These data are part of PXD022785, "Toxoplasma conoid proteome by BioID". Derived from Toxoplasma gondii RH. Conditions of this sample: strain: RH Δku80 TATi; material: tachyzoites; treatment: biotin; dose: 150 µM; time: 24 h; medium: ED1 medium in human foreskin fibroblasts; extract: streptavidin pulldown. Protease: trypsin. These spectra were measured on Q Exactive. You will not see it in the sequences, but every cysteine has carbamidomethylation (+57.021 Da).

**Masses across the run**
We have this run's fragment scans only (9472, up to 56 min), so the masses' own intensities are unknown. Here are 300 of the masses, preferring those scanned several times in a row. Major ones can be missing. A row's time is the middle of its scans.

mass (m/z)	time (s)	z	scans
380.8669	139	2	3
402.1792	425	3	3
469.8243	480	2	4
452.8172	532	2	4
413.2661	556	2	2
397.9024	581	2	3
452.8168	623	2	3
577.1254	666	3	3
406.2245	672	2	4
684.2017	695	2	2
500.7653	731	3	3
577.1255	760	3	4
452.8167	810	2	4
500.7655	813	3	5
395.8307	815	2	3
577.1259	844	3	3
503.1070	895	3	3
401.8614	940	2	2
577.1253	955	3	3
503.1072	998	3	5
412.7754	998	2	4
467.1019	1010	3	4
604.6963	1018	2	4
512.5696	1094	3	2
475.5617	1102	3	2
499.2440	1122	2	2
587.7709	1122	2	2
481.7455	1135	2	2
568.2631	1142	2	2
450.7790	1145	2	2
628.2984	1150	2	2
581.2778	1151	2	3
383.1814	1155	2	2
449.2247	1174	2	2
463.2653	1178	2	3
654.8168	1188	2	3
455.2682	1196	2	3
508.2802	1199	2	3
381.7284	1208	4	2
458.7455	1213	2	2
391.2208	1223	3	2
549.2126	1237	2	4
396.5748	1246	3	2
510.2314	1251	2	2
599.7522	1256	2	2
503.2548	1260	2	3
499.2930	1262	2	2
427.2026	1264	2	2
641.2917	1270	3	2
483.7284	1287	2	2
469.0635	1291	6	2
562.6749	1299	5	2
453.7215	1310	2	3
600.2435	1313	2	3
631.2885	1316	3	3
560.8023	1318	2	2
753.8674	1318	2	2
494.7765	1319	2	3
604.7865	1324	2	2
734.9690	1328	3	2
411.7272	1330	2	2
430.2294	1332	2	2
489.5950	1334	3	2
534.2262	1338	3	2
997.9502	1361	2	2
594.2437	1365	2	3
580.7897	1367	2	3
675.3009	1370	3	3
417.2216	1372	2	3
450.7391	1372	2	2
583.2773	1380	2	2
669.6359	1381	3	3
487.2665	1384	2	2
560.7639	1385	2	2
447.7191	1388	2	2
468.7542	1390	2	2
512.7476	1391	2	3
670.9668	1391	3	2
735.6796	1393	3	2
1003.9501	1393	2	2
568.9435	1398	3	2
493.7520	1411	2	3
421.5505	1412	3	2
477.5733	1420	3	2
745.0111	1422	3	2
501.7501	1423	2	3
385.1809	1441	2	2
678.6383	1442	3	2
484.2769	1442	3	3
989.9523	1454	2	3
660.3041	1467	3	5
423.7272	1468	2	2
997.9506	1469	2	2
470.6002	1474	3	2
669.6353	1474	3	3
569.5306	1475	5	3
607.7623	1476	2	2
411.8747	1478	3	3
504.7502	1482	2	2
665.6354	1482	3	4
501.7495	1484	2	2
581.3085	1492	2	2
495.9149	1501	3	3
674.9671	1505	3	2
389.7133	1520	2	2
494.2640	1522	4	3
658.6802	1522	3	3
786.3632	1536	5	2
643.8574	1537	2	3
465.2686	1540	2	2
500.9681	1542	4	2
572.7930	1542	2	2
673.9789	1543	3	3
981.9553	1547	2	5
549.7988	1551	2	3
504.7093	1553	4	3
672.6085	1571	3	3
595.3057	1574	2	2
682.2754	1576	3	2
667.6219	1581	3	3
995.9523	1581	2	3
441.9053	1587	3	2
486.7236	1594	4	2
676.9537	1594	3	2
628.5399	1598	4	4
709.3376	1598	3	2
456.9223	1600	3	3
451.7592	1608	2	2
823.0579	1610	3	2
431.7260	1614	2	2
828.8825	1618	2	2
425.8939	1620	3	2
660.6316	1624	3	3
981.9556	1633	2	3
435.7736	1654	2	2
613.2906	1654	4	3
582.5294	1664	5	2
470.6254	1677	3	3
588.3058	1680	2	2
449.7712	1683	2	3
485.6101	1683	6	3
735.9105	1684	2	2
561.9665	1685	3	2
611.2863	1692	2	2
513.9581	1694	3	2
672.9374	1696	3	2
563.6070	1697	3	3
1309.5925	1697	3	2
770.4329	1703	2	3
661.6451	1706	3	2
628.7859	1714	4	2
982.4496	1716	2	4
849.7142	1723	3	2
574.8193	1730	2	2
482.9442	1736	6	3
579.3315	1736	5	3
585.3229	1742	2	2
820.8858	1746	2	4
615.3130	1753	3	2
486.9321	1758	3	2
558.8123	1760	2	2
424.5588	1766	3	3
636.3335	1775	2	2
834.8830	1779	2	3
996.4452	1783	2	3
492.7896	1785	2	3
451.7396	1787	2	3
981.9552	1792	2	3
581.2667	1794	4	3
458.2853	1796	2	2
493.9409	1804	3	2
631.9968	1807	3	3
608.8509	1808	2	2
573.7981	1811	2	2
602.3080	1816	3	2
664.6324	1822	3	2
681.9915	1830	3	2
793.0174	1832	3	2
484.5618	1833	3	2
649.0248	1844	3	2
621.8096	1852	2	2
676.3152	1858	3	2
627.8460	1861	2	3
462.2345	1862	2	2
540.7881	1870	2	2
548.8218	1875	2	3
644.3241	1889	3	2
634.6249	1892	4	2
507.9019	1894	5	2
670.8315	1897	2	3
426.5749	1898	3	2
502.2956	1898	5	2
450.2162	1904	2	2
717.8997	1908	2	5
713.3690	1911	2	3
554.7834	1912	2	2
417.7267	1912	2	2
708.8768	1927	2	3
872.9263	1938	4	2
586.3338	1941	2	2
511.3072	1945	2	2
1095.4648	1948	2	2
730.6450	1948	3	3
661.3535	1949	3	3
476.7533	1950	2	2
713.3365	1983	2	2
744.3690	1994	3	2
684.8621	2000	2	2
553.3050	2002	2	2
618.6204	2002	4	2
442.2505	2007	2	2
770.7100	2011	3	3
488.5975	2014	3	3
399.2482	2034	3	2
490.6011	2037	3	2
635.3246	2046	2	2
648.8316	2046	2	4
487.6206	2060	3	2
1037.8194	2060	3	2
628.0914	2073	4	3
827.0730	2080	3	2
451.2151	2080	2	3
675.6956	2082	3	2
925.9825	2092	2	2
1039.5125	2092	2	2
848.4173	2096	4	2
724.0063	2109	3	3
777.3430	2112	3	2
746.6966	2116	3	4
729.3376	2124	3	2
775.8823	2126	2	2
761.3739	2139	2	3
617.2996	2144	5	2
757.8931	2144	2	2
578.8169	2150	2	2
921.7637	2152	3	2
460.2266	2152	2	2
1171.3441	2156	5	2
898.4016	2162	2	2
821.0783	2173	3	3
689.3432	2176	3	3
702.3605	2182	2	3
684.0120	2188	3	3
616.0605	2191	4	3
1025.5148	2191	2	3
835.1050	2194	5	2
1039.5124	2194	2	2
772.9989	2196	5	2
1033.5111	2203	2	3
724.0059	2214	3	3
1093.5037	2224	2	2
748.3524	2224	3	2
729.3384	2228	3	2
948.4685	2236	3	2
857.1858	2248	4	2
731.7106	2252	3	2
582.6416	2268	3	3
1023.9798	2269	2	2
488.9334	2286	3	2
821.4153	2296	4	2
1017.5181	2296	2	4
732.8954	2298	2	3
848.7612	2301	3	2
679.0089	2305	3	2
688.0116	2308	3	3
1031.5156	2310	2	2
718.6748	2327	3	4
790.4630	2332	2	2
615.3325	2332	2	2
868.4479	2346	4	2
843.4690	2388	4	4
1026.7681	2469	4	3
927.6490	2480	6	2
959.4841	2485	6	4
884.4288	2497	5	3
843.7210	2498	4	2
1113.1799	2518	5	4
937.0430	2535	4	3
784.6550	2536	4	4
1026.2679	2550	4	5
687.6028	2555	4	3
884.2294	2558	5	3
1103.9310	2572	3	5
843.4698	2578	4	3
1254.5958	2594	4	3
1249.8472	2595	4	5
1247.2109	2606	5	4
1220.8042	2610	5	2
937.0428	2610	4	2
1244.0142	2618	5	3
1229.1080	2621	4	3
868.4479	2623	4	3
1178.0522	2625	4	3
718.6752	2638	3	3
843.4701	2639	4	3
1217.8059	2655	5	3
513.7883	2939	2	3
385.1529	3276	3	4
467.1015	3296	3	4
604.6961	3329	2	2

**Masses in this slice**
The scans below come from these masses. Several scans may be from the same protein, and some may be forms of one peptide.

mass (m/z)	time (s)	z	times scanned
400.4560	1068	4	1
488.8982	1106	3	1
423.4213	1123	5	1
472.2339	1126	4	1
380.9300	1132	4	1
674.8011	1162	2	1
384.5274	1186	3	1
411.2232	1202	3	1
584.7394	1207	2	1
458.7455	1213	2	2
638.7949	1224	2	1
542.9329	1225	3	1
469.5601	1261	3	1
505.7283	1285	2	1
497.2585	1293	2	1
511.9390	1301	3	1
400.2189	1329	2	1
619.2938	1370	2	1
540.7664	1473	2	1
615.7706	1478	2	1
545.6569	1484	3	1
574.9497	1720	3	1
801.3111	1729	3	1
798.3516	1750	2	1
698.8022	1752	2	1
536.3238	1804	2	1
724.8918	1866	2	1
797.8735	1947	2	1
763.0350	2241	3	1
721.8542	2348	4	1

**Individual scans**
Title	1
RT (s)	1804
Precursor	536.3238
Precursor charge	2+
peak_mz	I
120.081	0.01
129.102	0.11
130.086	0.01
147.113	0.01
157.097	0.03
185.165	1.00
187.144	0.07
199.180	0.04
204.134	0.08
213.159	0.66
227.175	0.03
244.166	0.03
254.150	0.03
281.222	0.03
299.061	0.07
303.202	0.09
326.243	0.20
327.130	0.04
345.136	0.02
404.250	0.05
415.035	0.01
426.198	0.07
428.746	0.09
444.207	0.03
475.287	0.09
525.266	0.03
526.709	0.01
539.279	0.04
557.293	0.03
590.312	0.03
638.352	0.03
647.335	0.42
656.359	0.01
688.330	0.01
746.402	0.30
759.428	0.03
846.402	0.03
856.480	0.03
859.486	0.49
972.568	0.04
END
Identified fragments: 147.11 is y1 +K | 204.13 is y2 +G | 303.20 is y3 +V | 404.25 is y4 +T | 475.29 is y5 +A | 590.31 is y6 +D | 647.34 is y7 +G | 746.40 is y8 +V | 859.49 is y9 +L | 972.57 is y10 +I | 213.16 is b2 +VI | 326.24 is b3 +L | 129.10 is y1-H2O | 130.09 is y1-NH3 | 185.17 is a2 | 157.10 is internal-VG | 199.18 is internal-IL-CO | 227.18 is internal-IL
Candidate sequences:
- VILVGDATVGK, 0.99

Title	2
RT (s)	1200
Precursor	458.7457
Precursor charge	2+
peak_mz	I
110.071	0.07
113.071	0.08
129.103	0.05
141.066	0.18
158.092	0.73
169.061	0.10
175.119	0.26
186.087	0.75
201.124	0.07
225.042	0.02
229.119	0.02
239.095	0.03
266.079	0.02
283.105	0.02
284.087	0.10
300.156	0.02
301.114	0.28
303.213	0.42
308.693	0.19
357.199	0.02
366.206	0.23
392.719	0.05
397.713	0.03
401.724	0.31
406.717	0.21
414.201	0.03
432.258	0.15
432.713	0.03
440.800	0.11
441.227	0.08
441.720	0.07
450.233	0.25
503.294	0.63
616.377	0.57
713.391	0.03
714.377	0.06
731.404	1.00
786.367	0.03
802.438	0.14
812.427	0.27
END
Identified fragments: 303.21 is y2 +RK | 503.29 is y4 +EA | 616.38 is y5 +I | 308.69 is y5^2 | 802.44 is y7 +EG | 401.72 is y7^2 | 301.11 is b3 +NEG | 414.20 is b4 +I | 129.10 is y1-H2O | 392.72 is y7-H2O^2 | 283.11 is b3-H2O | 284.09 is b3-NH3 | 450.23 is prec-NH3^2 | 300.16 is internal-EGI
Candidate sequences:
- NEGIEARK, 0.75

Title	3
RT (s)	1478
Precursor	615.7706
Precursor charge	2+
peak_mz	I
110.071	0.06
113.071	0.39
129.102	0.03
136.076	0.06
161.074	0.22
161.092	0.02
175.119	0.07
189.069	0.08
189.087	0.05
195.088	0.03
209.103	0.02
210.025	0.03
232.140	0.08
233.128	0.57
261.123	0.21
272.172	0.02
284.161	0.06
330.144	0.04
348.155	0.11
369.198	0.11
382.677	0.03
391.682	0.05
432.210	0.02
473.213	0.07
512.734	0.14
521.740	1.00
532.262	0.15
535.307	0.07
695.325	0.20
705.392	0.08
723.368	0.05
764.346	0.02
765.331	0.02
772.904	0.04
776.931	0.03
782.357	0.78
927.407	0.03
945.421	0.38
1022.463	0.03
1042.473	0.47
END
Identified fragments: 175.12 is y1 +R | 232.14 is y2 +G | 369.20 is y3 +H | 532.26 is y4 +Y | 695.33 is y5 +Y | 782.36 is y6 +S | 391.68 is y6^2 | 945.42 is y7 +Y | 473.21 is y7^2 | 1042.47 is y8 +P | 521.74 is y8^2 | 189.07 is b2 +GM | 764.35 is y6-H2O | 765.33 is y6-NH3 | 382.68 is y6-H2O^2 | 927.41 is y7-H2O | 512.73 is y8-H2O^2 | 161.07 is a2 | 195.09 is internal-HG | 233.13 is internal-PY-CO | 261.12 is internal-PY | 330.14 is internal-PYS-H2O | 348.16 is internal-PYS | 110.07 is Imm-H | 136.08 is Imm-Y
Candidate sequences:
- GMPYSYYHGR, 0.99

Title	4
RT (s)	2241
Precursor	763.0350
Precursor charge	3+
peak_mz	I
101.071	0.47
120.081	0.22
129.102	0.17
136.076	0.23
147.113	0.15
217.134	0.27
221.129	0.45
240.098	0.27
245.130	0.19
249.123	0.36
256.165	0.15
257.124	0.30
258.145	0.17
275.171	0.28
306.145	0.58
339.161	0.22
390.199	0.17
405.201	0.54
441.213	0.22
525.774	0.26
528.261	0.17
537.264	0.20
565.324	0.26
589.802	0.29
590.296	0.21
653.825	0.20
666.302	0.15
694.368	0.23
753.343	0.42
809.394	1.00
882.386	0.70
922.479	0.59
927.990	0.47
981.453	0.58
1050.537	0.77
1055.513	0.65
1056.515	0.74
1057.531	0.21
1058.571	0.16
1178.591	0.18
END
Identified fragments: no assignments
Candidate sequences: no confident match

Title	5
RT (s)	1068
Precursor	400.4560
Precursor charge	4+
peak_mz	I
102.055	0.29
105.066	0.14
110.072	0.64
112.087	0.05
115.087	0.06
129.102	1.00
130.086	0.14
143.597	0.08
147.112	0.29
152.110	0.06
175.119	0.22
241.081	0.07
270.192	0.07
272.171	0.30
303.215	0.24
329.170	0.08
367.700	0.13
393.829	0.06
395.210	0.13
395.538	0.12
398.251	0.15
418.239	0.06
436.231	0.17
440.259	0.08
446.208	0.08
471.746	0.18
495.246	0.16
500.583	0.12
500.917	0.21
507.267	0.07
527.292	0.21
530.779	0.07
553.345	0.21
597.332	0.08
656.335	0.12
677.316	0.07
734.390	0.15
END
Identified fragments: 147.11 is y1 +K | 597.33 is y5 | 734.39 is y6 +H | 367.70 is y6^2 | 436.23 is y7^2 +H | 471.75 is y8^2 +A | 507.27 is y9^2 +A | 500.58 is y13^3 | 129.10 is y1-H2O | 130.09 is y1-NH3 | 677.32 is y12-H2O^2 | 102.06 is Imm-E | 110.07 is Imm-H | 500.92 is y13^3 M+1
Candidate sequences:
- VKENDAAHHEAHLK, 0.99
Probable co-eluting peptide: RIQEEQDKR (3+, m/z 401.21): 175.12 is y1 | 270.19 is b2 | 303.22 is y2 | 398.25 is b3 | 418.24 is y3 | 527.29 is b4 | 656.34 is b5

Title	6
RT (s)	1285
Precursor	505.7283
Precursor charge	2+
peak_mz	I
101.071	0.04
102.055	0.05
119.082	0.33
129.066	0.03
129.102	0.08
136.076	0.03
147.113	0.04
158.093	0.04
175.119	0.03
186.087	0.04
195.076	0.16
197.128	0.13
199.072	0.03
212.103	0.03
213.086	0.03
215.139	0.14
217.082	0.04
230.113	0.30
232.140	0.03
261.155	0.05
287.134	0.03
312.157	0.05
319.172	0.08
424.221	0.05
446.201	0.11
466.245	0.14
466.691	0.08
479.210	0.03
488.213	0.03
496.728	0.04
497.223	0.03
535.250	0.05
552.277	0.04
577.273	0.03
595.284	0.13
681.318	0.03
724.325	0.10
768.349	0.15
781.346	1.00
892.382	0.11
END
Identified fragments: 175.12 is y1 +R | 232.14 is y2 +G | 319.17 is y3 +S | 466.25 is y4 +F | 595.28 is y5 +E | 724.33 is y6 +E | 781.35 is y7 +G | 230.11 is b2 +TQ | 287.13 is b3 +G | 158.09 is y1-NH3 | 577.27 is y5-H2O | 892.38 is y8-NH3 | 446.20 is y8-H2O^2 | 212.10 is b2-H2O | 213.09 is b2-NH3 | 496.73 is prec-H2O^2 | 186.09 is internal-QG | 101.07 is Imm-Q | 102.06 is Imm-E
Candidate sequences:
- TQGEEFSGR, 0.99

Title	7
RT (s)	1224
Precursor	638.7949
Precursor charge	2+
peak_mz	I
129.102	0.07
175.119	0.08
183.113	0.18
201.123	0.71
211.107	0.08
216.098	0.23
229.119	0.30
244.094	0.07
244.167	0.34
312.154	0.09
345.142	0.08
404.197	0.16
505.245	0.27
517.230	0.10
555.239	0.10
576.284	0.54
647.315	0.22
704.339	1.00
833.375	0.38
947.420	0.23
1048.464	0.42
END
Identified fragments: 244.17 is y2 +PK | 404.20 is y3 +C | 505.25 is y4 +T | 576.28 is y5 +A | 647.32 is y6 +A | 704.34 is y7 +G | 833.38 is y8 +E | 947.42 is y9 +N | 1048.46 is y10 +T | 229.12 is b2 +EV | 129.10 is y1-H2O | 211.11 is b2-H2O | 312.15 is b3-H2O | 555.24 is b5-H2O | 201.12 is a2 | 216.10 is internal-TN | 244.09 is internal-NE | 345.14 is internal-TNE
Candidate sequences:
- EVTNEGAATCPK, 0.99

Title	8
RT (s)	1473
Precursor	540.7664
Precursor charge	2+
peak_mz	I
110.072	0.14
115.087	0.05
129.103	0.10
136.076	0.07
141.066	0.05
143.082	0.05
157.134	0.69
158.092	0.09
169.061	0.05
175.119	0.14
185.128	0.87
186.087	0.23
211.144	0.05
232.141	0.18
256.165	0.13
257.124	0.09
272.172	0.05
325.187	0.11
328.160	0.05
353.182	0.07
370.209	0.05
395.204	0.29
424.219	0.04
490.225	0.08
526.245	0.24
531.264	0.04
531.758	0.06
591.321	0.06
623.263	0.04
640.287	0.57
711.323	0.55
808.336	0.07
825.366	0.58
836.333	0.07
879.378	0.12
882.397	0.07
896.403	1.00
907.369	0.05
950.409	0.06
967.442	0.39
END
Identified fragments: 175.12 is y1 +R | 232.14 is y2 +G | 395.20 is y3 +Y | 526.25 is y4 +M | 640.29 is y5 +N | 711.32 is y6 +A | 825.37 is y7 +N | 896.40 is y8 +A | 967.44 is y9 +A | 185.13 is b2 +LA | 256.17 is b3 +A | 370.21 is b4 +N | 158.09 is y1-NH3 | 623.26 is y5-NH3 | 808.34 is y7-NH3 | 879.38 is y8-NH3 | 950.41 is y9-NH3 | 353.18 is b4-NH3 | 424.22 is b5-NH3 | 157.13 is a2 | 531.76 is prec-H2O^2 | 115.09 is internal-AA-CO | 143.08 is internal-AA | 186.09 is internal-AN | 257.12 is internal-AAN | 328.16 is internal-AANA | 136.08 is Imm-Y
Candidate sequences:
- LAANANMYGR, 0.99

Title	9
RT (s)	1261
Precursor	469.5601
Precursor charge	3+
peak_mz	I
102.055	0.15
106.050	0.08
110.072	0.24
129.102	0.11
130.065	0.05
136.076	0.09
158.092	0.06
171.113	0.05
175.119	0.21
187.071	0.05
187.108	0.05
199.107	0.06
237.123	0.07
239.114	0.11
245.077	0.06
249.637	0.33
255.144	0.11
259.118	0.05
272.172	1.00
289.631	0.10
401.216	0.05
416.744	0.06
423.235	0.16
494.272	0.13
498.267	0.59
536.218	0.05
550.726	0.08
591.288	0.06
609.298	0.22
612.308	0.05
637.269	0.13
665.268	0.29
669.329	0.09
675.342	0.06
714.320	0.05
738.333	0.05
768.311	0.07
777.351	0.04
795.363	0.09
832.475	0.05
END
Identified fragments: 175.12 is y1 +R | 272.17 is y2 +P | 401.22 is y3 +E | 498.27 is y4 +P | 249.64 is y4^2 | 612.31 is y5 +N | 669.33 is y6 +G | 239.11 is b2 +HT | 423.24 is b4 +LA | 494.27 is b5 +A | 609.30 is b6 +D | 795.36 is b8 +EG | 158.09 is y1-NH3 | 255.14 is y2-NH3 | 591.29 is b6-H2O | 777.35 is b8-H2O | 187.07 is internal-AD | 245.08 is internal-DE | 102.06 is Imm-E | 110.07 is Imm-H
Candidate sequences:
- HTLAADEGNPEPR, 0.99

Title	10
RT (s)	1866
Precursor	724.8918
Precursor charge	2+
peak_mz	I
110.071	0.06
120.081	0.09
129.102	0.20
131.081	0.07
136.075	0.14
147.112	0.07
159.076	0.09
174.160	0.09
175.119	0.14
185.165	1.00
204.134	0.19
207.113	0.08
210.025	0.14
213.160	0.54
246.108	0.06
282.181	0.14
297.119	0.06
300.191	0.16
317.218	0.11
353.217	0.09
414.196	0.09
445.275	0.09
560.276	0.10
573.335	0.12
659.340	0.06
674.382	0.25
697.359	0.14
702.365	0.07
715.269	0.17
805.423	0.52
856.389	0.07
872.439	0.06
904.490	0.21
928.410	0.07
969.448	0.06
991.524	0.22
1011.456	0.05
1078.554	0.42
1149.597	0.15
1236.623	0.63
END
Identified fragments: 147.11 is y1 +K | 204.13 is y2 +G | 317.22 is y3 +L | 445.28 is y4 +Q | 573.34 is y5 +Q | 674.38 is y6 +T | 805.42 is y7 +M | 904.49 is y8 +V | 991.52 is y9 +S | 1078.55 is y10 +S | 1149.60 is y11 +A | 1236.62 is y12 +S | 213.16 is b2 +LV | 300.19 is b3 +S | 129.10 is y1-H2O | 659.34 is y13-H2O^2 | 282.18 is b3-H2O | 353.22 is b4-H2O | 185.17 is a2 | 131.08 is internal-SA-CO | 159.08 is internal-SA | 246.11 is internal-SAS
Candidate sequences:
- LVSASSVMTQQLGK, 0.99

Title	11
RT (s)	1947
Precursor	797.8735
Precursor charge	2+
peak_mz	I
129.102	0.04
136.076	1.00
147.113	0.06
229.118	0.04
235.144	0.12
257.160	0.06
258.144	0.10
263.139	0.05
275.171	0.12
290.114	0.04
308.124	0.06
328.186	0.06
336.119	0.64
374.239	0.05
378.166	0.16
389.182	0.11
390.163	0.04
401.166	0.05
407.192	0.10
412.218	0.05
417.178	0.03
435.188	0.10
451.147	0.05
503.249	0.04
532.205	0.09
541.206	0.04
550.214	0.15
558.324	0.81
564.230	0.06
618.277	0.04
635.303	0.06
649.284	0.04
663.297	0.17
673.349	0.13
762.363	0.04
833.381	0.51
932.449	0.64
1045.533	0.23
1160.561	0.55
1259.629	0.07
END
Identified fragments: 147.11 is y1 +K | 275.17 is y2 +Q | 374.24 is y3 +V | 558.32 is y5 +PS | 673.35 is y6 +D | 833.38 is y7 +C | 932.45 is y8 +V | 1045.53 is y9 +I | 1160.56 is y10 +D | 1259.63 is y11 +V | 336.12 is b3 +GDY | 435.19 is b4 +V | 550.21 is b5 +D | 663.30 is b6 +I | 762.36 is b7 +V | 129.10 is y1-H2O | 257.16 is y2-H2O | 258.14 is y2-NH3 | 417.18 is b4-H2O | 532.21 is b5-H2O | 308.12 is a3 | 407.19 is a4 | 635.30 is a6 | 229.12 is internal-DI | 235.14 is internal-YV-CO | 263.14 is internal-YV | 328.19 is internal-VDI | 378.17 is internal-DYV | 412.22 is internal-PSVQ | 136.08 is Imm-Y
Candidate sequences:
- GDYVDIVCDPSVQK, 0.99

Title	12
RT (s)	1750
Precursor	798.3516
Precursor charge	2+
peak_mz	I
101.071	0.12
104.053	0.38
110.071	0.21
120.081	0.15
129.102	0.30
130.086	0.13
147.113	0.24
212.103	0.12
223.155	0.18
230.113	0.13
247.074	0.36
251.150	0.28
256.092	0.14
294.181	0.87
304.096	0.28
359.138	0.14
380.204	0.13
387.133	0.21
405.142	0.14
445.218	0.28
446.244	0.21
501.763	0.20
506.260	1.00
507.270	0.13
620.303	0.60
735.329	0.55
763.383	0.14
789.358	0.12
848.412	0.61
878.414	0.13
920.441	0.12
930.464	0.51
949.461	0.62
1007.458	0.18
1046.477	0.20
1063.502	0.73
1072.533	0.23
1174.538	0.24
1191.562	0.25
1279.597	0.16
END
Identified fragments: 147.11 is y1 +K | 294.18 is y2 +F | 506.26 is y4 +PD | 620.30 is y5 +N | 735.33 is y6 +D | 848.41 is y7 +L | 949.46 is y8 +T | 1063.50 is y9 +N | 1191.56 is y10 +Q | 247.07 is b2 +MD | 304.10 is b3 +G | 405.14 is b4 +T | 129.10 is y1-H2O | 130.09 is y1-NH3 | 1046.48 is y9-NH3 | 1174.54 is y10-NH3 | 387.13 is b4-H2O | 212.10 is internal-NP | 230.11 is internal-TQ | 101.07 is Imm-Q | 104.05 is Imm-M | 120.08 is Imm-F
Candidate sequences:
- MDGTQNTLDNPDFK, 0.99
Probable co-eluting peptide: HLFHPEQLISGKEDAANNFAR (3+, m/z 798.74): 251.15 is b2 | 507.27 is y4 | 763.38 is y7 | 878.41 is y8 | 1007.46 is y9 | 1279.60 is y12

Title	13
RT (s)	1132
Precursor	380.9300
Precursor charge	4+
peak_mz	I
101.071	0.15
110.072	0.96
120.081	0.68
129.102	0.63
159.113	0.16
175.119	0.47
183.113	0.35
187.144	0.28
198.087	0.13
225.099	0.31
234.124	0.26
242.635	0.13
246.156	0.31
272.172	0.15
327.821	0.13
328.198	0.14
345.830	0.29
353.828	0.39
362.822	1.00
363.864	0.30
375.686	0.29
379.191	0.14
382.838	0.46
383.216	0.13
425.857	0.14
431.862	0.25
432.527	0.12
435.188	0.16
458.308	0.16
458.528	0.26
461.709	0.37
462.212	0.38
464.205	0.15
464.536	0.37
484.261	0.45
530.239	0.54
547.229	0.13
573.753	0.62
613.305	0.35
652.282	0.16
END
Identified fragments: 175.12 is y1 +R | 246.16 is y2 +A | 383.22 is y3 +H | 484.26 is y4 +T | 242.64 is y4^2 | 613.31 is y5 +E | 375.69 is y6^2 +H | 461.71 is y8^2 +GD | 530.24 is y9^2 +H | 353.83 is y9^3 | 573.75 is y10^2 +S | 382.84 is y10^3 | 431.86 is y11^3 +F | 425.86 is b11^3 | 234.12 is y4-NH3^2 | 225.10 is internal-SH | 110.07 is Imm-H | 120.08 is Imm-F | 462.21 is y8^2 M+1
Candidate sequences:
- LNFSHGDHETHAR, 0.99

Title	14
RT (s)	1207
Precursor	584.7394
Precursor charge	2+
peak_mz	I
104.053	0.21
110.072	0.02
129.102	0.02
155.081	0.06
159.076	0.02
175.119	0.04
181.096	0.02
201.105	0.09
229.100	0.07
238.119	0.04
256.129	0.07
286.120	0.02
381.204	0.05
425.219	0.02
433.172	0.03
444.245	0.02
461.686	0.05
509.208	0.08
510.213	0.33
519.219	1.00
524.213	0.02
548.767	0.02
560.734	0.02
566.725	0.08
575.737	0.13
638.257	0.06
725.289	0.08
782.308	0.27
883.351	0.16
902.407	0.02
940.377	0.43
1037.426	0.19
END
Identified fragments: 175.12 is y1 +R | 509.21 is y4 +SCS | 638.26 is y5 +E | 725.29 is y6 +S | 782.31 is y7 +G | 883.35 is y8 +T | 940.38 is y9 +G | 1037.43 is y10 +P | 519.22 is y10^2 | 229.10 is b2 +MP | 286.12 is b3 +G | 433.17 is y8-H2O^2 | 461.69 is y9-H2O^2 | 510.21 is y10-H2O^2 | 201.11 is a2 | 575.74 is prec-H2O^2 | 155.08 is internal-PG | 159.08 is internal-GT | 238.12 is internal-PGT-H2O | 256.13 is internal-PGT | 104.05 is Imm-M
Candidate sequences:
- MPGTGSESCSR, 0.99

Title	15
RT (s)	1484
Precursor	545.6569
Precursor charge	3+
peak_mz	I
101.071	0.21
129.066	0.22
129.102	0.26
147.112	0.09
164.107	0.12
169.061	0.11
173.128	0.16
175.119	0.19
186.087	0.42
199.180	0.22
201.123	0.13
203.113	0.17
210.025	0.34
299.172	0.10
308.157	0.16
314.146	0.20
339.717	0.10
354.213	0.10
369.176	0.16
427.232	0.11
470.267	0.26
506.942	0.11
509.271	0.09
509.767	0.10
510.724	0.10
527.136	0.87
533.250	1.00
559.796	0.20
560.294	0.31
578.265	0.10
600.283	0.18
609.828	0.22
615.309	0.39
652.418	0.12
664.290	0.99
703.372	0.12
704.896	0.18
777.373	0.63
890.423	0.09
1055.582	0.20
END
Identified fragments: 147.11 is y1 +K | 703.37 is y6 | 1055.58 is y10 | 704.90 is y14^2 | 470.27 is y14^3 | 129.10 is y1-H2O | 201.12 is y2-NH3 | 199.18 is a2 | 101.07 is Imm-Q
Candidate sequences:
- LLPAGKPAALTQQQAK, 0.90
Probable co-eluting peptide: GAGQIMPTCR (2+, m/z 545.76): 129.07 is b2 | 175.12 is y1 | 186.09 is b3 | 314.15 is b4 | 427.23 is b5 | 533.25 is y4 | 664.29 is y5 | 777.37 is y6

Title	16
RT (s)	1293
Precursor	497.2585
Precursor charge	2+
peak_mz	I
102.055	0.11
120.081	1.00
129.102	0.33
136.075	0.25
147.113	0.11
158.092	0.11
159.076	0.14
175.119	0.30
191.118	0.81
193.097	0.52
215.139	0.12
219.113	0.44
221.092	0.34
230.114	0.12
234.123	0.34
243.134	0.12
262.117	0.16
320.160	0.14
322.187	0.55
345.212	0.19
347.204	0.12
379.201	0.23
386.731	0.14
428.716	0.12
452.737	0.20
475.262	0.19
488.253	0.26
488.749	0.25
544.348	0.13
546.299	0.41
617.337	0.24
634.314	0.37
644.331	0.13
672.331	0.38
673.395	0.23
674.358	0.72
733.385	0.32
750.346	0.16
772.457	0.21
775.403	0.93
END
Identified fragments: 175.12 is y1 +R | 347.20 is y3 +TA | 475.26 is y4 +Q | 546.30 is y5 +A | 617.34 is y6 +A | 674.36 is y7 +G | 775.40 is y8 +T | 219.11 is b2 +AF | 320.16 is b3 +T | 158.09 is y1-NH3 | 379.20 is y8-H2O^2 | 452.74 is y9-H2O^2 | 191.12 is a2 | 488.25 is prec-H2O^2 | 488.75 is prec-NH3^2 | 159.08 is internal-TG | 230.11 is internal-QT | 120.08 is Imm-F
Candidate sequences:
- AFTGAAQTAR, 0.99

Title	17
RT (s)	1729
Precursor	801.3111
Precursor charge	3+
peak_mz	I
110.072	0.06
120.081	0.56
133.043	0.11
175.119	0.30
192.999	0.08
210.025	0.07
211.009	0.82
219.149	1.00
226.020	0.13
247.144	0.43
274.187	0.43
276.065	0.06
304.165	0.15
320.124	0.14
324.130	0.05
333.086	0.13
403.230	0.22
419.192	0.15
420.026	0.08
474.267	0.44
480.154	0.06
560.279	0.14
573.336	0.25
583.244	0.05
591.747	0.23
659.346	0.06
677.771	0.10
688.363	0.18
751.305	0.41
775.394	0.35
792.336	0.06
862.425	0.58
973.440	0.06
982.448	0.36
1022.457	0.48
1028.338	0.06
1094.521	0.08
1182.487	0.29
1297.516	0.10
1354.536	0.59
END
Identified fragments: no assignments
Candidate sequences: none found
Several fragments fit a peptide of similar m/z: VFGDCCSSDVAEVR (2+, m/z 800.84): 175.12 is y1 | 247.14 is b2 | 274.19 is y2 | 304.17 is b3 | 403.23 is y3 | 419.19 is b4 | 474.27 is y4 | 573.34 is y5 | 688.36 is y6 | 775.39 is y7 | 862.43 is y8 | 1022.46 is y9 | 1028.34 is b9 | 1182.49 is y10 | 1297.52 is y11 | 1354.54 is y12

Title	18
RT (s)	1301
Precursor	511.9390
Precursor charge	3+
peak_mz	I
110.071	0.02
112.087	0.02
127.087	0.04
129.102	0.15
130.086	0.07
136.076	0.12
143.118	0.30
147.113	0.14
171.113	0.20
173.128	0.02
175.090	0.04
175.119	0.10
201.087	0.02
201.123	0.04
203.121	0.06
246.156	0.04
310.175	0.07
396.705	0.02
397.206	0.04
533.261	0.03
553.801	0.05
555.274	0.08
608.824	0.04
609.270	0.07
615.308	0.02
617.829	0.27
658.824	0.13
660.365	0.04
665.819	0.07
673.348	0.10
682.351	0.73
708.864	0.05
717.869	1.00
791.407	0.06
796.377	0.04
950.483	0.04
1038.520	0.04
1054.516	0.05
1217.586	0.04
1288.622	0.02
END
Identified fragments: 147.11 is y1 +K | 310.18 is y2 +Y | 397.21 is y3 +S | 555.27 is y5 +SA | 950.48 is y9 | 553.80 is y10^2 +R | 617.83 is y11^2 +Q | 682.35 is y12^2 +E | 717.87 is y13^2 +A | 171.11 is b2 +VA | 129.10 is y1-H2O | 130.09 is y1-NH3 | 608.82 is y11-H2O^2 | 673.35 is y12-H2O^2 | 708.86 is y13-H2O^2 | 791.41 is b7-H2O | 396.71 is b7-NH3^2 | 143.12 is a2 | 201.09 is internal-AE | 112.09 is Imm-R-NH3 | 136.08 is Imm-Y
Candidate sequences:
- VAEQRPQAVSASYK, 0.99

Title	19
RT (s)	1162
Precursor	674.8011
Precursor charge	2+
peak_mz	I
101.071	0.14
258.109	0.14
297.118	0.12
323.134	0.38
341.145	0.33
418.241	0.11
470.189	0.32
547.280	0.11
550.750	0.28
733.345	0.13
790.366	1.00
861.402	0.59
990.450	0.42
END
Identified fragments: 418.24 is y4 | 547.28 is y5 +E | 733.35 is y7 +GE | 790.37 is y8 +G | 861.40 is y9 +A | 990.45 is y10 +E | 550.75 is y11-H2O^2 | 341.15 is b3-H2O | 470.19 is b4-H2O | 258.11 is internal-QE | 101.07 is Imm-Q
Candidate sequences:
- ETQEAGGEETAAR, 0.99

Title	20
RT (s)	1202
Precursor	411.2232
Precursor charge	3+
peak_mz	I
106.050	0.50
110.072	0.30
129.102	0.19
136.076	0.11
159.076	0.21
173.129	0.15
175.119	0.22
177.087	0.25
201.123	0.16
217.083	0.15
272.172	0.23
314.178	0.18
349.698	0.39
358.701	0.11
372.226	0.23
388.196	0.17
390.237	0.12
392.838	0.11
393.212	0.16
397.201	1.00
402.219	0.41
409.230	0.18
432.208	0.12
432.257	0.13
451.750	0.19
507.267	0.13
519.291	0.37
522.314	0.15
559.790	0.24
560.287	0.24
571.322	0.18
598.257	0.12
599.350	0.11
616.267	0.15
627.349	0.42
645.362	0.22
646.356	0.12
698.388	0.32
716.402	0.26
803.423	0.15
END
Identified fragments: 175.12 is y1 +R | 272.17 is y2 +P | 409.23 is y3 +H | 522.31 is y4 +I | 803.42 is y7 +GSH | 402.22 is y7^2 | 451.75 is y8^2 +V | 559.79 is y10^2 +SE | 201.12 is b2 +LS | 393.21 is y7-H2O^2 | 507.27 is y9-H2O^2 | 173.13 is a2 | 110.07 is Imm-H | 560.29 is y10^2 M+1
Candidate sequences:
- LSEVGSHIHPR, 0.95

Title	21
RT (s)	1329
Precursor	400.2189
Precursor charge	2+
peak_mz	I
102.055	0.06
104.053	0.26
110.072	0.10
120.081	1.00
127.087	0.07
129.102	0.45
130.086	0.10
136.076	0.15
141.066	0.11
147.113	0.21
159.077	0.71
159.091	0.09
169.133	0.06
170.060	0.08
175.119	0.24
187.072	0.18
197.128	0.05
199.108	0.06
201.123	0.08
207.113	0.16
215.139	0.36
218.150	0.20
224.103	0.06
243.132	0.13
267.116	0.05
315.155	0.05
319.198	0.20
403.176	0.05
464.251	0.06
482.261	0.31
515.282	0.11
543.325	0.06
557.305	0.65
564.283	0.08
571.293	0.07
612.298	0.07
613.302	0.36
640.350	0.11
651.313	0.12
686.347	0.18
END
Identified fragments: 175.12 is y1 +R | 557.31 is y5 | 686.35 is y6 +E | 243.13 is b2 +LE | 215.14 is a2 | 102.06 is Imm-E
Candidate sequences:
- LEGPVER, 0.80

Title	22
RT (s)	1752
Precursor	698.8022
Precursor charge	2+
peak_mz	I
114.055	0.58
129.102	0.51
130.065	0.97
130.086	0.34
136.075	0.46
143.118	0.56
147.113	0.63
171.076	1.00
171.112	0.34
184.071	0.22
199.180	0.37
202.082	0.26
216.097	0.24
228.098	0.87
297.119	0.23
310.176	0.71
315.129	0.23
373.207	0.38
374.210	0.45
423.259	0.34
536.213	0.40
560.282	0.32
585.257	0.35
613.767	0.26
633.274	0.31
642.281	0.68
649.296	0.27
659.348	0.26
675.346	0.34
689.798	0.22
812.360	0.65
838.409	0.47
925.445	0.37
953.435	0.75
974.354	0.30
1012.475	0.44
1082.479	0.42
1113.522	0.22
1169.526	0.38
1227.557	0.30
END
Identified fragments: 147.11 is y1 +K | 310.18 is y2 +Y | 423.26 is y3 +L | 675.35 is y5 +DH | 838.41 is y6 +Y | 953.44 is y7 +D | 1082.48 is y8 +E | 585.26 is y9^2 +S | 613.77 is y10^2 +G | 642.28 is y11^2 +G | 114.06 is b1 +(ac)-A | 171.08 is b2 +G | 228.10 is b3 +G | 315.13 is b4 +S | 974.35 is b9 | 129.10 is y1-H2O | 130.09 is y1-NH3 | 633.27 is y11-H2O^2 | 297.12 is b4-H2O | 689.80 is prec-H2O^2 | 184.07 is internal-GGS-H2O | 202.08 is internal-GGS | 136.08 is Imm-Y
Candidate sequences:
- (ac)-AGGSEDYDHLYK, 0.99
Probable co-eluting peptide: AVNTSLYLCDNK (2+, m/z 699.34): 171.11 is b2 | 536.21 is y4 | 649.30 is y5 | 812.36 is y6 | 925.45 is y7 | 1012.48 is y8 | 1113.52 is y9

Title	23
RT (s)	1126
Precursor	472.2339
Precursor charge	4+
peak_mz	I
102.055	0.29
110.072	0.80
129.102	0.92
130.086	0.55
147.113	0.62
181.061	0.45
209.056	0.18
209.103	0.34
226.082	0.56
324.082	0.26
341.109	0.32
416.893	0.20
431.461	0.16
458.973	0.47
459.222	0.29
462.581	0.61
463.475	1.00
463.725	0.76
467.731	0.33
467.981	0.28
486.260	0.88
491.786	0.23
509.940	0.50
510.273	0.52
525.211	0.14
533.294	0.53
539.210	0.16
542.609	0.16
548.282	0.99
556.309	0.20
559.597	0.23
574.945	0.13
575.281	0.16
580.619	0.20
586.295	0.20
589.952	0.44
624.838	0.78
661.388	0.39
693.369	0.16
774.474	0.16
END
Identified fragments: 147.11 is y1 +K | 533.29 is y5 | 661.39 is y6 +K | 774.47 is y7 +L | 491.79 is y9^2 +AH | 556.31 is y10^2 +E | 624.84 is y11^2 +H | 416.89 is y11^3 | 693.37 is y12^2 +H | 462.58 is y12^3 | 486.26 is y13^3 +A | 509.94 is y14^3 +A | 548.28 is y15^3 +D | 586.30 is y16^3 +N | 129.10 is y1-H2O | 130.09 is y1-NH3 | 226.08 is b2-H2O | 341.11 is b3-H2O | 102.06 is a1 | 467.73 is prec-H2O^4 | 467.98 is prec-NH3^4 | 209.10 is internal-AH | 110.07 is Imm-H | 510.27 is y14^3 M+1
Candidate sequences:
- ENDAAHHEAHLKGESIK, 0.99

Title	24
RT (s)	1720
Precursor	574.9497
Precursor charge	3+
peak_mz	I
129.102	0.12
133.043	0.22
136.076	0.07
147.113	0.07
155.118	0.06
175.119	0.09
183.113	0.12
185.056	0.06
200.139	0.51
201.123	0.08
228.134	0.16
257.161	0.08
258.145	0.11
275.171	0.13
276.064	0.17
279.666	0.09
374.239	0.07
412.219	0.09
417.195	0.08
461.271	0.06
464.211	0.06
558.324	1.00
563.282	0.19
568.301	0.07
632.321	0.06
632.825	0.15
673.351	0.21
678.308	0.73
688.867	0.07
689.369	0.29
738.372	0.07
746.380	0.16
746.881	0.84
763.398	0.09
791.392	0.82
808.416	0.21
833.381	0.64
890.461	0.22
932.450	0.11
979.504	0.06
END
Against scan 11, the neutral mass is about 128.09 Da heavier. The peaks in common include scan 11's y1, y2, y3, y5, y6, y7 and y8. Shifted by that mass: that scan's b3 to 464.21 (b4 here), b4 to 563.28 (b5 here), b5 to 678.31 (b6 here), b6 to 791.39 (b7 here), b7 to 890.46 (b8 here).
Identified fragments: 147.11 is y1 +K | 275.17 is y2 +Q | 374.24 is y3 +V | 461.27 is y4 +S | 558.32 is y5 +P | 279.67 is y5^2 | 673.35 is y6 +D | 833.38 is y7 +C | 417.20 is y7^2 | 932.45 is y8 +V | 464.21 is b4 | 563.28 is b5 +V | 678.31 is b6 +D | 791.39 is b7 +I | 890.46 is b8 +V | 129.10 is y1-H2O | 257.16 is y2-H2O | 258.15 is y2-NH3 | 763.40 is a7 | 200.14 is internal-VQ-CO | 228.13 is internal-VQ | 276.06 is internal-CD | 412.22 is internal-PSVQ | 133.04 is Imm-C(cam) | 136.08 is Imm-Y
Candidate sequences:
- KGDYVDIVCDPSVQK, 0.99

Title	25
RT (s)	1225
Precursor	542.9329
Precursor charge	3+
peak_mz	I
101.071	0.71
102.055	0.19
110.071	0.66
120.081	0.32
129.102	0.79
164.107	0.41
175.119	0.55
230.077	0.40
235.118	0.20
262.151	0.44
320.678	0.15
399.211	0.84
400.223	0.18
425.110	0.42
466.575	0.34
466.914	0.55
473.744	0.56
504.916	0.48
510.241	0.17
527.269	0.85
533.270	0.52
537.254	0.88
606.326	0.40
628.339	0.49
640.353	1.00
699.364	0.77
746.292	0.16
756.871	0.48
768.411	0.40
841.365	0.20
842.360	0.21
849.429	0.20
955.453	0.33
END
Identified fragments: 175.12 is y1 +R | 262.15 is y2 +S | 399.21 is y3 +H | 527.27 is y4 +Q | 640.35 is y5 +L | 320.68 is y5^2 | 768.41 is y6 +Q | 606.33 is y10^2 | 699.36 is y12^2 +GE | 466.58 is y12^3 | 756.87 is y13^2 +D | 504.92 is y13^3 | 230.08 is b2 +ND | 746.29 is b7 | 510.24 is y4-NH3 | 841.37 is b8-H2O | 842.36 is b8-NH3 | 537.25 is prec-NH3^3 | 101.07 is Imm-Q | 102.06 is Imm-E | 110.07 is Imm-H
Candidate sequences:
- NDGEKDSLQLQHSR, 0.99

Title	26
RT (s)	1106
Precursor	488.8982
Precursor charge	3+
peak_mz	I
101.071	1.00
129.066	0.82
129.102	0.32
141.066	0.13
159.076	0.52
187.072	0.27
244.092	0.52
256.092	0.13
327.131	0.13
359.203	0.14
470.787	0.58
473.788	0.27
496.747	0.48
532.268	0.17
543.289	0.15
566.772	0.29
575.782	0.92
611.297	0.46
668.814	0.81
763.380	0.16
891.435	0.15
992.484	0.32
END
Identified fragments: 763.38 is y6 | 891.44 is y7 +Q | 992.48 is y8 +T | 496.75 is y8^2 | 532.27 is y9^2 +A | 575.78 is y10^2 +S | 611.30 is y11^2 +A | 668.81 is y12^2 +D | 129.07 is b2 +GA | 244.09 is b3 +D | 129.10 is y1-H2O | 566.77 is y10-H2O^2 | 101.07 is a2 | 141.07 is internal-AS-H2O | 159.08 is internal-AS | 187.07 is internal-AD
Candidate sequences:
- GADASATQETEKEK, 0.99

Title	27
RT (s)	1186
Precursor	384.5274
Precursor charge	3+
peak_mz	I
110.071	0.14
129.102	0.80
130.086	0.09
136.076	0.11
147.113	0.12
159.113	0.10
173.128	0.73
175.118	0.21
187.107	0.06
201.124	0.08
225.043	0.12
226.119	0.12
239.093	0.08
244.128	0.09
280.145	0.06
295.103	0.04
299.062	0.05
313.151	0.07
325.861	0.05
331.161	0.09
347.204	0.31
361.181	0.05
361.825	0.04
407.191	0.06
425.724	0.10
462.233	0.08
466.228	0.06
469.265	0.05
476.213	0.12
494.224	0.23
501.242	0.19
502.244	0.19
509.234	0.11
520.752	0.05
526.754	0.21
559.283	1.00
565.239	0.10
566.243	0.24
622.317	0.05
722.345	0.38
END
Identified fragments: 175.12 is y1 +R | 347.20 is y3 +TA | 462.23 is y4 +D | 559.28 is y5 +P | 280.15 is y5^2 | 722.35 is y6 +Y | 425.72 is y7^2 +K | 526.75 is y9^2 +SD | 187.11 is b2 +VS | 159.11 is a2 | 313.15 is internal-SDK-H2O | 331.16 is internal-SDK | 407.19 is internal-DKY | 494.22 is internal-SDKY | 136.08 is Imm-Y
Candidate sequences:
- VSDKYPDTAR, 0.99

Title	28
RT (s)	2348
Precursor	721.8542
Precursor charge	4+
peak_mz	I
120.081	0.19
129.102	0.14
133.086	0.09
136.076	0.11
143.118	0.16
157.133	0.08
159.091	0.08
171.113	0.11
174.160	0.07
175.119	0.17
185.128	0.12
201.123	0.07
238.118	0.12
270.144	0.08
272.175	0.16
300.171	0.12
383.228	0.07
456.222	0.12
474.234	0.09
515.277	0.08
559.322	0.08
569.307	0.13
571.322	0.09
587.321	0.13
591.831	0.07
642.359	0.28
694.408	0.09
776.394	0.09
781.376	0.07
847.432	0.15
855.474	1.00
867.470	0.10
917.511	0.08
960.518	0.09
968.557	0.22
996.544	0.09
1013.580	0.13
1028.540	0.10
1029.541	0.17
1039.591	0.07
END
Identified fragments: no assignments
Candidate sequences: no confident match

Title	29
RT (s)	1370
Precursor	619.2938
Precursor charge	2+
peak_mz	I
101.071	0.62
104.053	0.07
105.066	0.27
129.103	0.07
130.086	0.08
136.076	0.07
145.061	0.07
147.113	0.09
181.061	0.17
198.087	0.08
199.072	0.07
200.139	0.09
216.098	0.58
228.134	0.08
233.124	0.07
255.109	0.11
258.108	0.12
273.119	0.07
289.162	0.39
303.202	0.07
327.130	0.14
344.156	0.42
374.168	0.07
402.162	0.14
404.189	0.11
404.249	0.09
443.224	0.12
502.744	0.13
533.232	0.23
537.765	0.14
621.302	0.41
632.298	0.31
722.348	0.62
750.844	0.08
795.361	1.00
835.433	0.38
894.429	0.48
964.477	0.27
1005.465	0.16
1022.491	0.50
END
Identified fragments: 289.16 is y2 +NR | 404.19 is y3 +D | 533.23 is y4 +E | 632.30 is y5 +V | 795.36 is y6 +Y | 894.43 is y7 +V | 1022.49 is y8 +Q | 216.10 is b2 +SQ | 344.16 is b3 +Q | 443.22 is b4 +V | 1005.47 is y8-NH3 | 502.74 is y8-H2O^2 | 198.09 is b2-H2O | 199.07 is b2-NH3 | 327.13 is b3-NH3 | 200.14 is internal-QV-CO | 228.13 is internal-QV | 101.07 is Imm-Q | 136.08 is Imm-Y
Candidate sequences:
- SQQVYVEDNR, 0.99

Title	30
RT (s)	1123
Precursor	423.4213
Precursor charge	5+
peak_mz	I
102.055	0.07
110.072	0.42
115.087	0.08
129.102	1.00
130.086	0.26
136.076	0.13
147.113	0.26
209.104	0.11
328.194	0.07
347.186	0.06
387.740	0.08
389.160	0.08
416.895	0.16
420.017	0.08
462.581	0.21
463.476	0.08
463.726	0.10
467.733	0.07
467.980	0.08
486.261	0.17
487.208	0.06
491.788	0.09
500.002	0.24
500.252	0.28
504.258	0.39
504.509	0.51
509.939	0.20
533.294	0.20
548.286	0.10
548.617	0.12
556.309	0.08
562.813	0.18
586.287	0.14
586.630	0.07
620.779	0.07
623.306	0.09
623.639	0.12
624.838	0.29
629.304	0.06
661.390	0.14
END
Against scan 23, this peptide measures about 227.16 Da heavier. The peaks in common include that scan's y9^2, y10^2, y11^2, y11^3, y12^3, y13^3, y14^3 and y15^3.
Identified fragments: 147.11 is y1 +K | 533.29 is y5 | 661.39 is y6 +K | 387.74 is y7^2 +L | 491.79 is y9^2 +AH | 328.19 is y9^3 | 556.31 is y10^2 +E | 624.84 is y11^2 +H | 416.90 is y11^3 | 462.58 is y12^3 +H | 486.26 is y13^3 +A | 509.94 is y14^3 +A | 548.29 is y15^3 +D | 629.30 is y17^3 +EN | 586.29 is b5 | 129.10 is y1-H2O | 130.09 is y1-NH3 | 420.02 is prec-NH3^5 | 209.10 is internal-AH | 102.06 is Imm-E | 110.07 is Imm-H | 548.62 is y15^3 M+1
Candidate sequences:
- VKENDAAHHEAHLKGESIK, 0.99

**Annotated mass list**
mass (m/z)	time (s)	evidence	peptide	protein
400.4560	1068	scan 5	VKENDAAHHEAHLK	Ribosomal protein L21, putative (A0A125YMU1)
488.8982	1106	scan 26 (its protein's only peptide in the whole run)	GADASATQETEKEK	TLC domain-containing protein (A0A0F7UN74) (rests on one peptide)
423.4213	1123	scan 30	VKENDAAHHEAHLKGESIK	Ribosomal protein L21, putative (A0A125YMU1)
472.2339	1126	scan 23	ENDAAHHEAHLKGESIK	Ribosomal protein L21, putative (A0A125YMU1)
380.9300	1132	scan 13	LNFSHGDHETHAR	Pyruvate kinase (A0A0F7UWM4)
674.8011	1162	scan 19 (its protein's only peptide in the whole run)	ETQEAGGEETAAR	Uncharacterized protein (B9QIB9) (rests on one peptide)
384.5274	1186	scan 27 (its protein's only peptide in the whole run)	VSDKYPDTAR	S1/P1nuclease (B6KFB6) (rests on one peptide)
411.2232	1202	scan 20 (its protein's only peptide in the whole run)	LSEVGSHIHPR	RNA helicase (UPF2 interacting domain) protein (V4ZFL5) (rests on one peptide)
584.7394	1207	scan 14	MPGTGSESCSR	CRT
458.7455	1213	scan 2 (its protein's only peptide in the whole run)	NEGIEARK (uncertain)	HEAT repeat-containing protein (A0A0F7V208), if the peptide is right (rests on one peptide)
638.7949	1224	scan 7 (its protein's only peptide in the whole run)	EVTNEGAATCPK	Kinesin motor domain-containing protein (A0A7J6KAC7) (rests on one peptide)
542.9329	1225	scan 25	NDGEKDSLQLQHSR	Noc2p family protein (B9QB60)
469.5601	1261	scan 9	HTLAADEGNPEPR	CRT
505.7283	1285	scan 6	TQGEEFSGR	Rab 11b, putative (A0A0F7UVJ8)
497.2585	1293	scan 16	AFTGAAQTAR	Noc2p family protein (B9QB60)
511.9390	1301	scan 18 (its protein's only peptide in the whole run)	VAEQRPQAVSASYK	Putative signal recognition particle domain protein (B9Q734) (rests on one peptide)
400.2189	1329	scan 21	LEGPVER (uncertain)	CRT, if the peptide is right
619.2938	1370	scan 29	SQQVYVEDNR	Casein kinase I (Q6QNM1)
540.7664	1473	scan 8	LAANANMYGR	Rab 11b, putative (A0A0F7UVJ8)
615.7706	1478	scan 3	GMPYSYYHGR	Ribosomal protein L21, putative (A0A125YMU1)
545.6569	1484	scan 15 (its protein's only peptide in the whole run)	LLPAGKPAALTQQQAK	Uncharacterized protein (V4ZFF2) (rests on one peptide)
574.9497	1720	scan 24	KGDYVDIVCDPSVQK	Ribosomal protein L21, putative (A0A125YMU1)
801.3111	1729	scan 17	unassigned	-
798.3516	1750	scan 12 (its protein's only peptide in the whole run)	MDGTQNTLDNPDFK	protein disulfide-isomerase (A0A0F7UTV2) (rests on one peptide)
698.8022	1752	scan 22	(ac)-AGGSEDYDHLYK	Rab 11b, putative (A0A0F7UVJ8)
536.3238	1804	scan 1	VILVGDATVGK	Rab 11b, putative (A0A0F7UVJ8)
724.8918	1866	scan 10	LVSASSVMTQQLGK	Pyruvate kinase (A0A0F7UWM4)
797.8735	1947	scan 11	GDYVDIVCDPSVQK	Ribosomal protein L21, putative (A0A125YMU1)
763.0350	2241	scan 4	unassigned	-
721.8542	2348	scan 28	unassigned	-

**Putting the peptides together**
- Scans 1, 6, 8 and 22: 4 peptides of Rab 11b, putative (BN1205_011530, A0A0F7UVJ8). These scans cover residues 2-24, 182-190 and 208-217 of its 226 residues.
- Scans 3, 5, 11, 23, 24 and 30: 6 peptides of Ribosomal protein L21, putative (BN1205_006195, A0A125YMU1). These scans cover residues 36-60 and 109-127 of its 157 residues.
- Scans 9 and 14: 2 peptides of Chloroquine resistance transporter (CRT, A0A059XKS9). These scans cover residues 170-182 and 807-817 of its 890 residues. Scan 21 may belong here too.
- Scans 10 and 13: 2 peptides of Pyruvate kinase (BN1205_077720, A0A0F7UWM4). These scans cover residues 22-35 and 87-99 of its 531 residues.
- Scans 16 and 25: 2 peptides of Noc2p family protein (BN1205_074070, B9QB60). These scans cover residues 519-528 and 786-799 of its 1036 residues.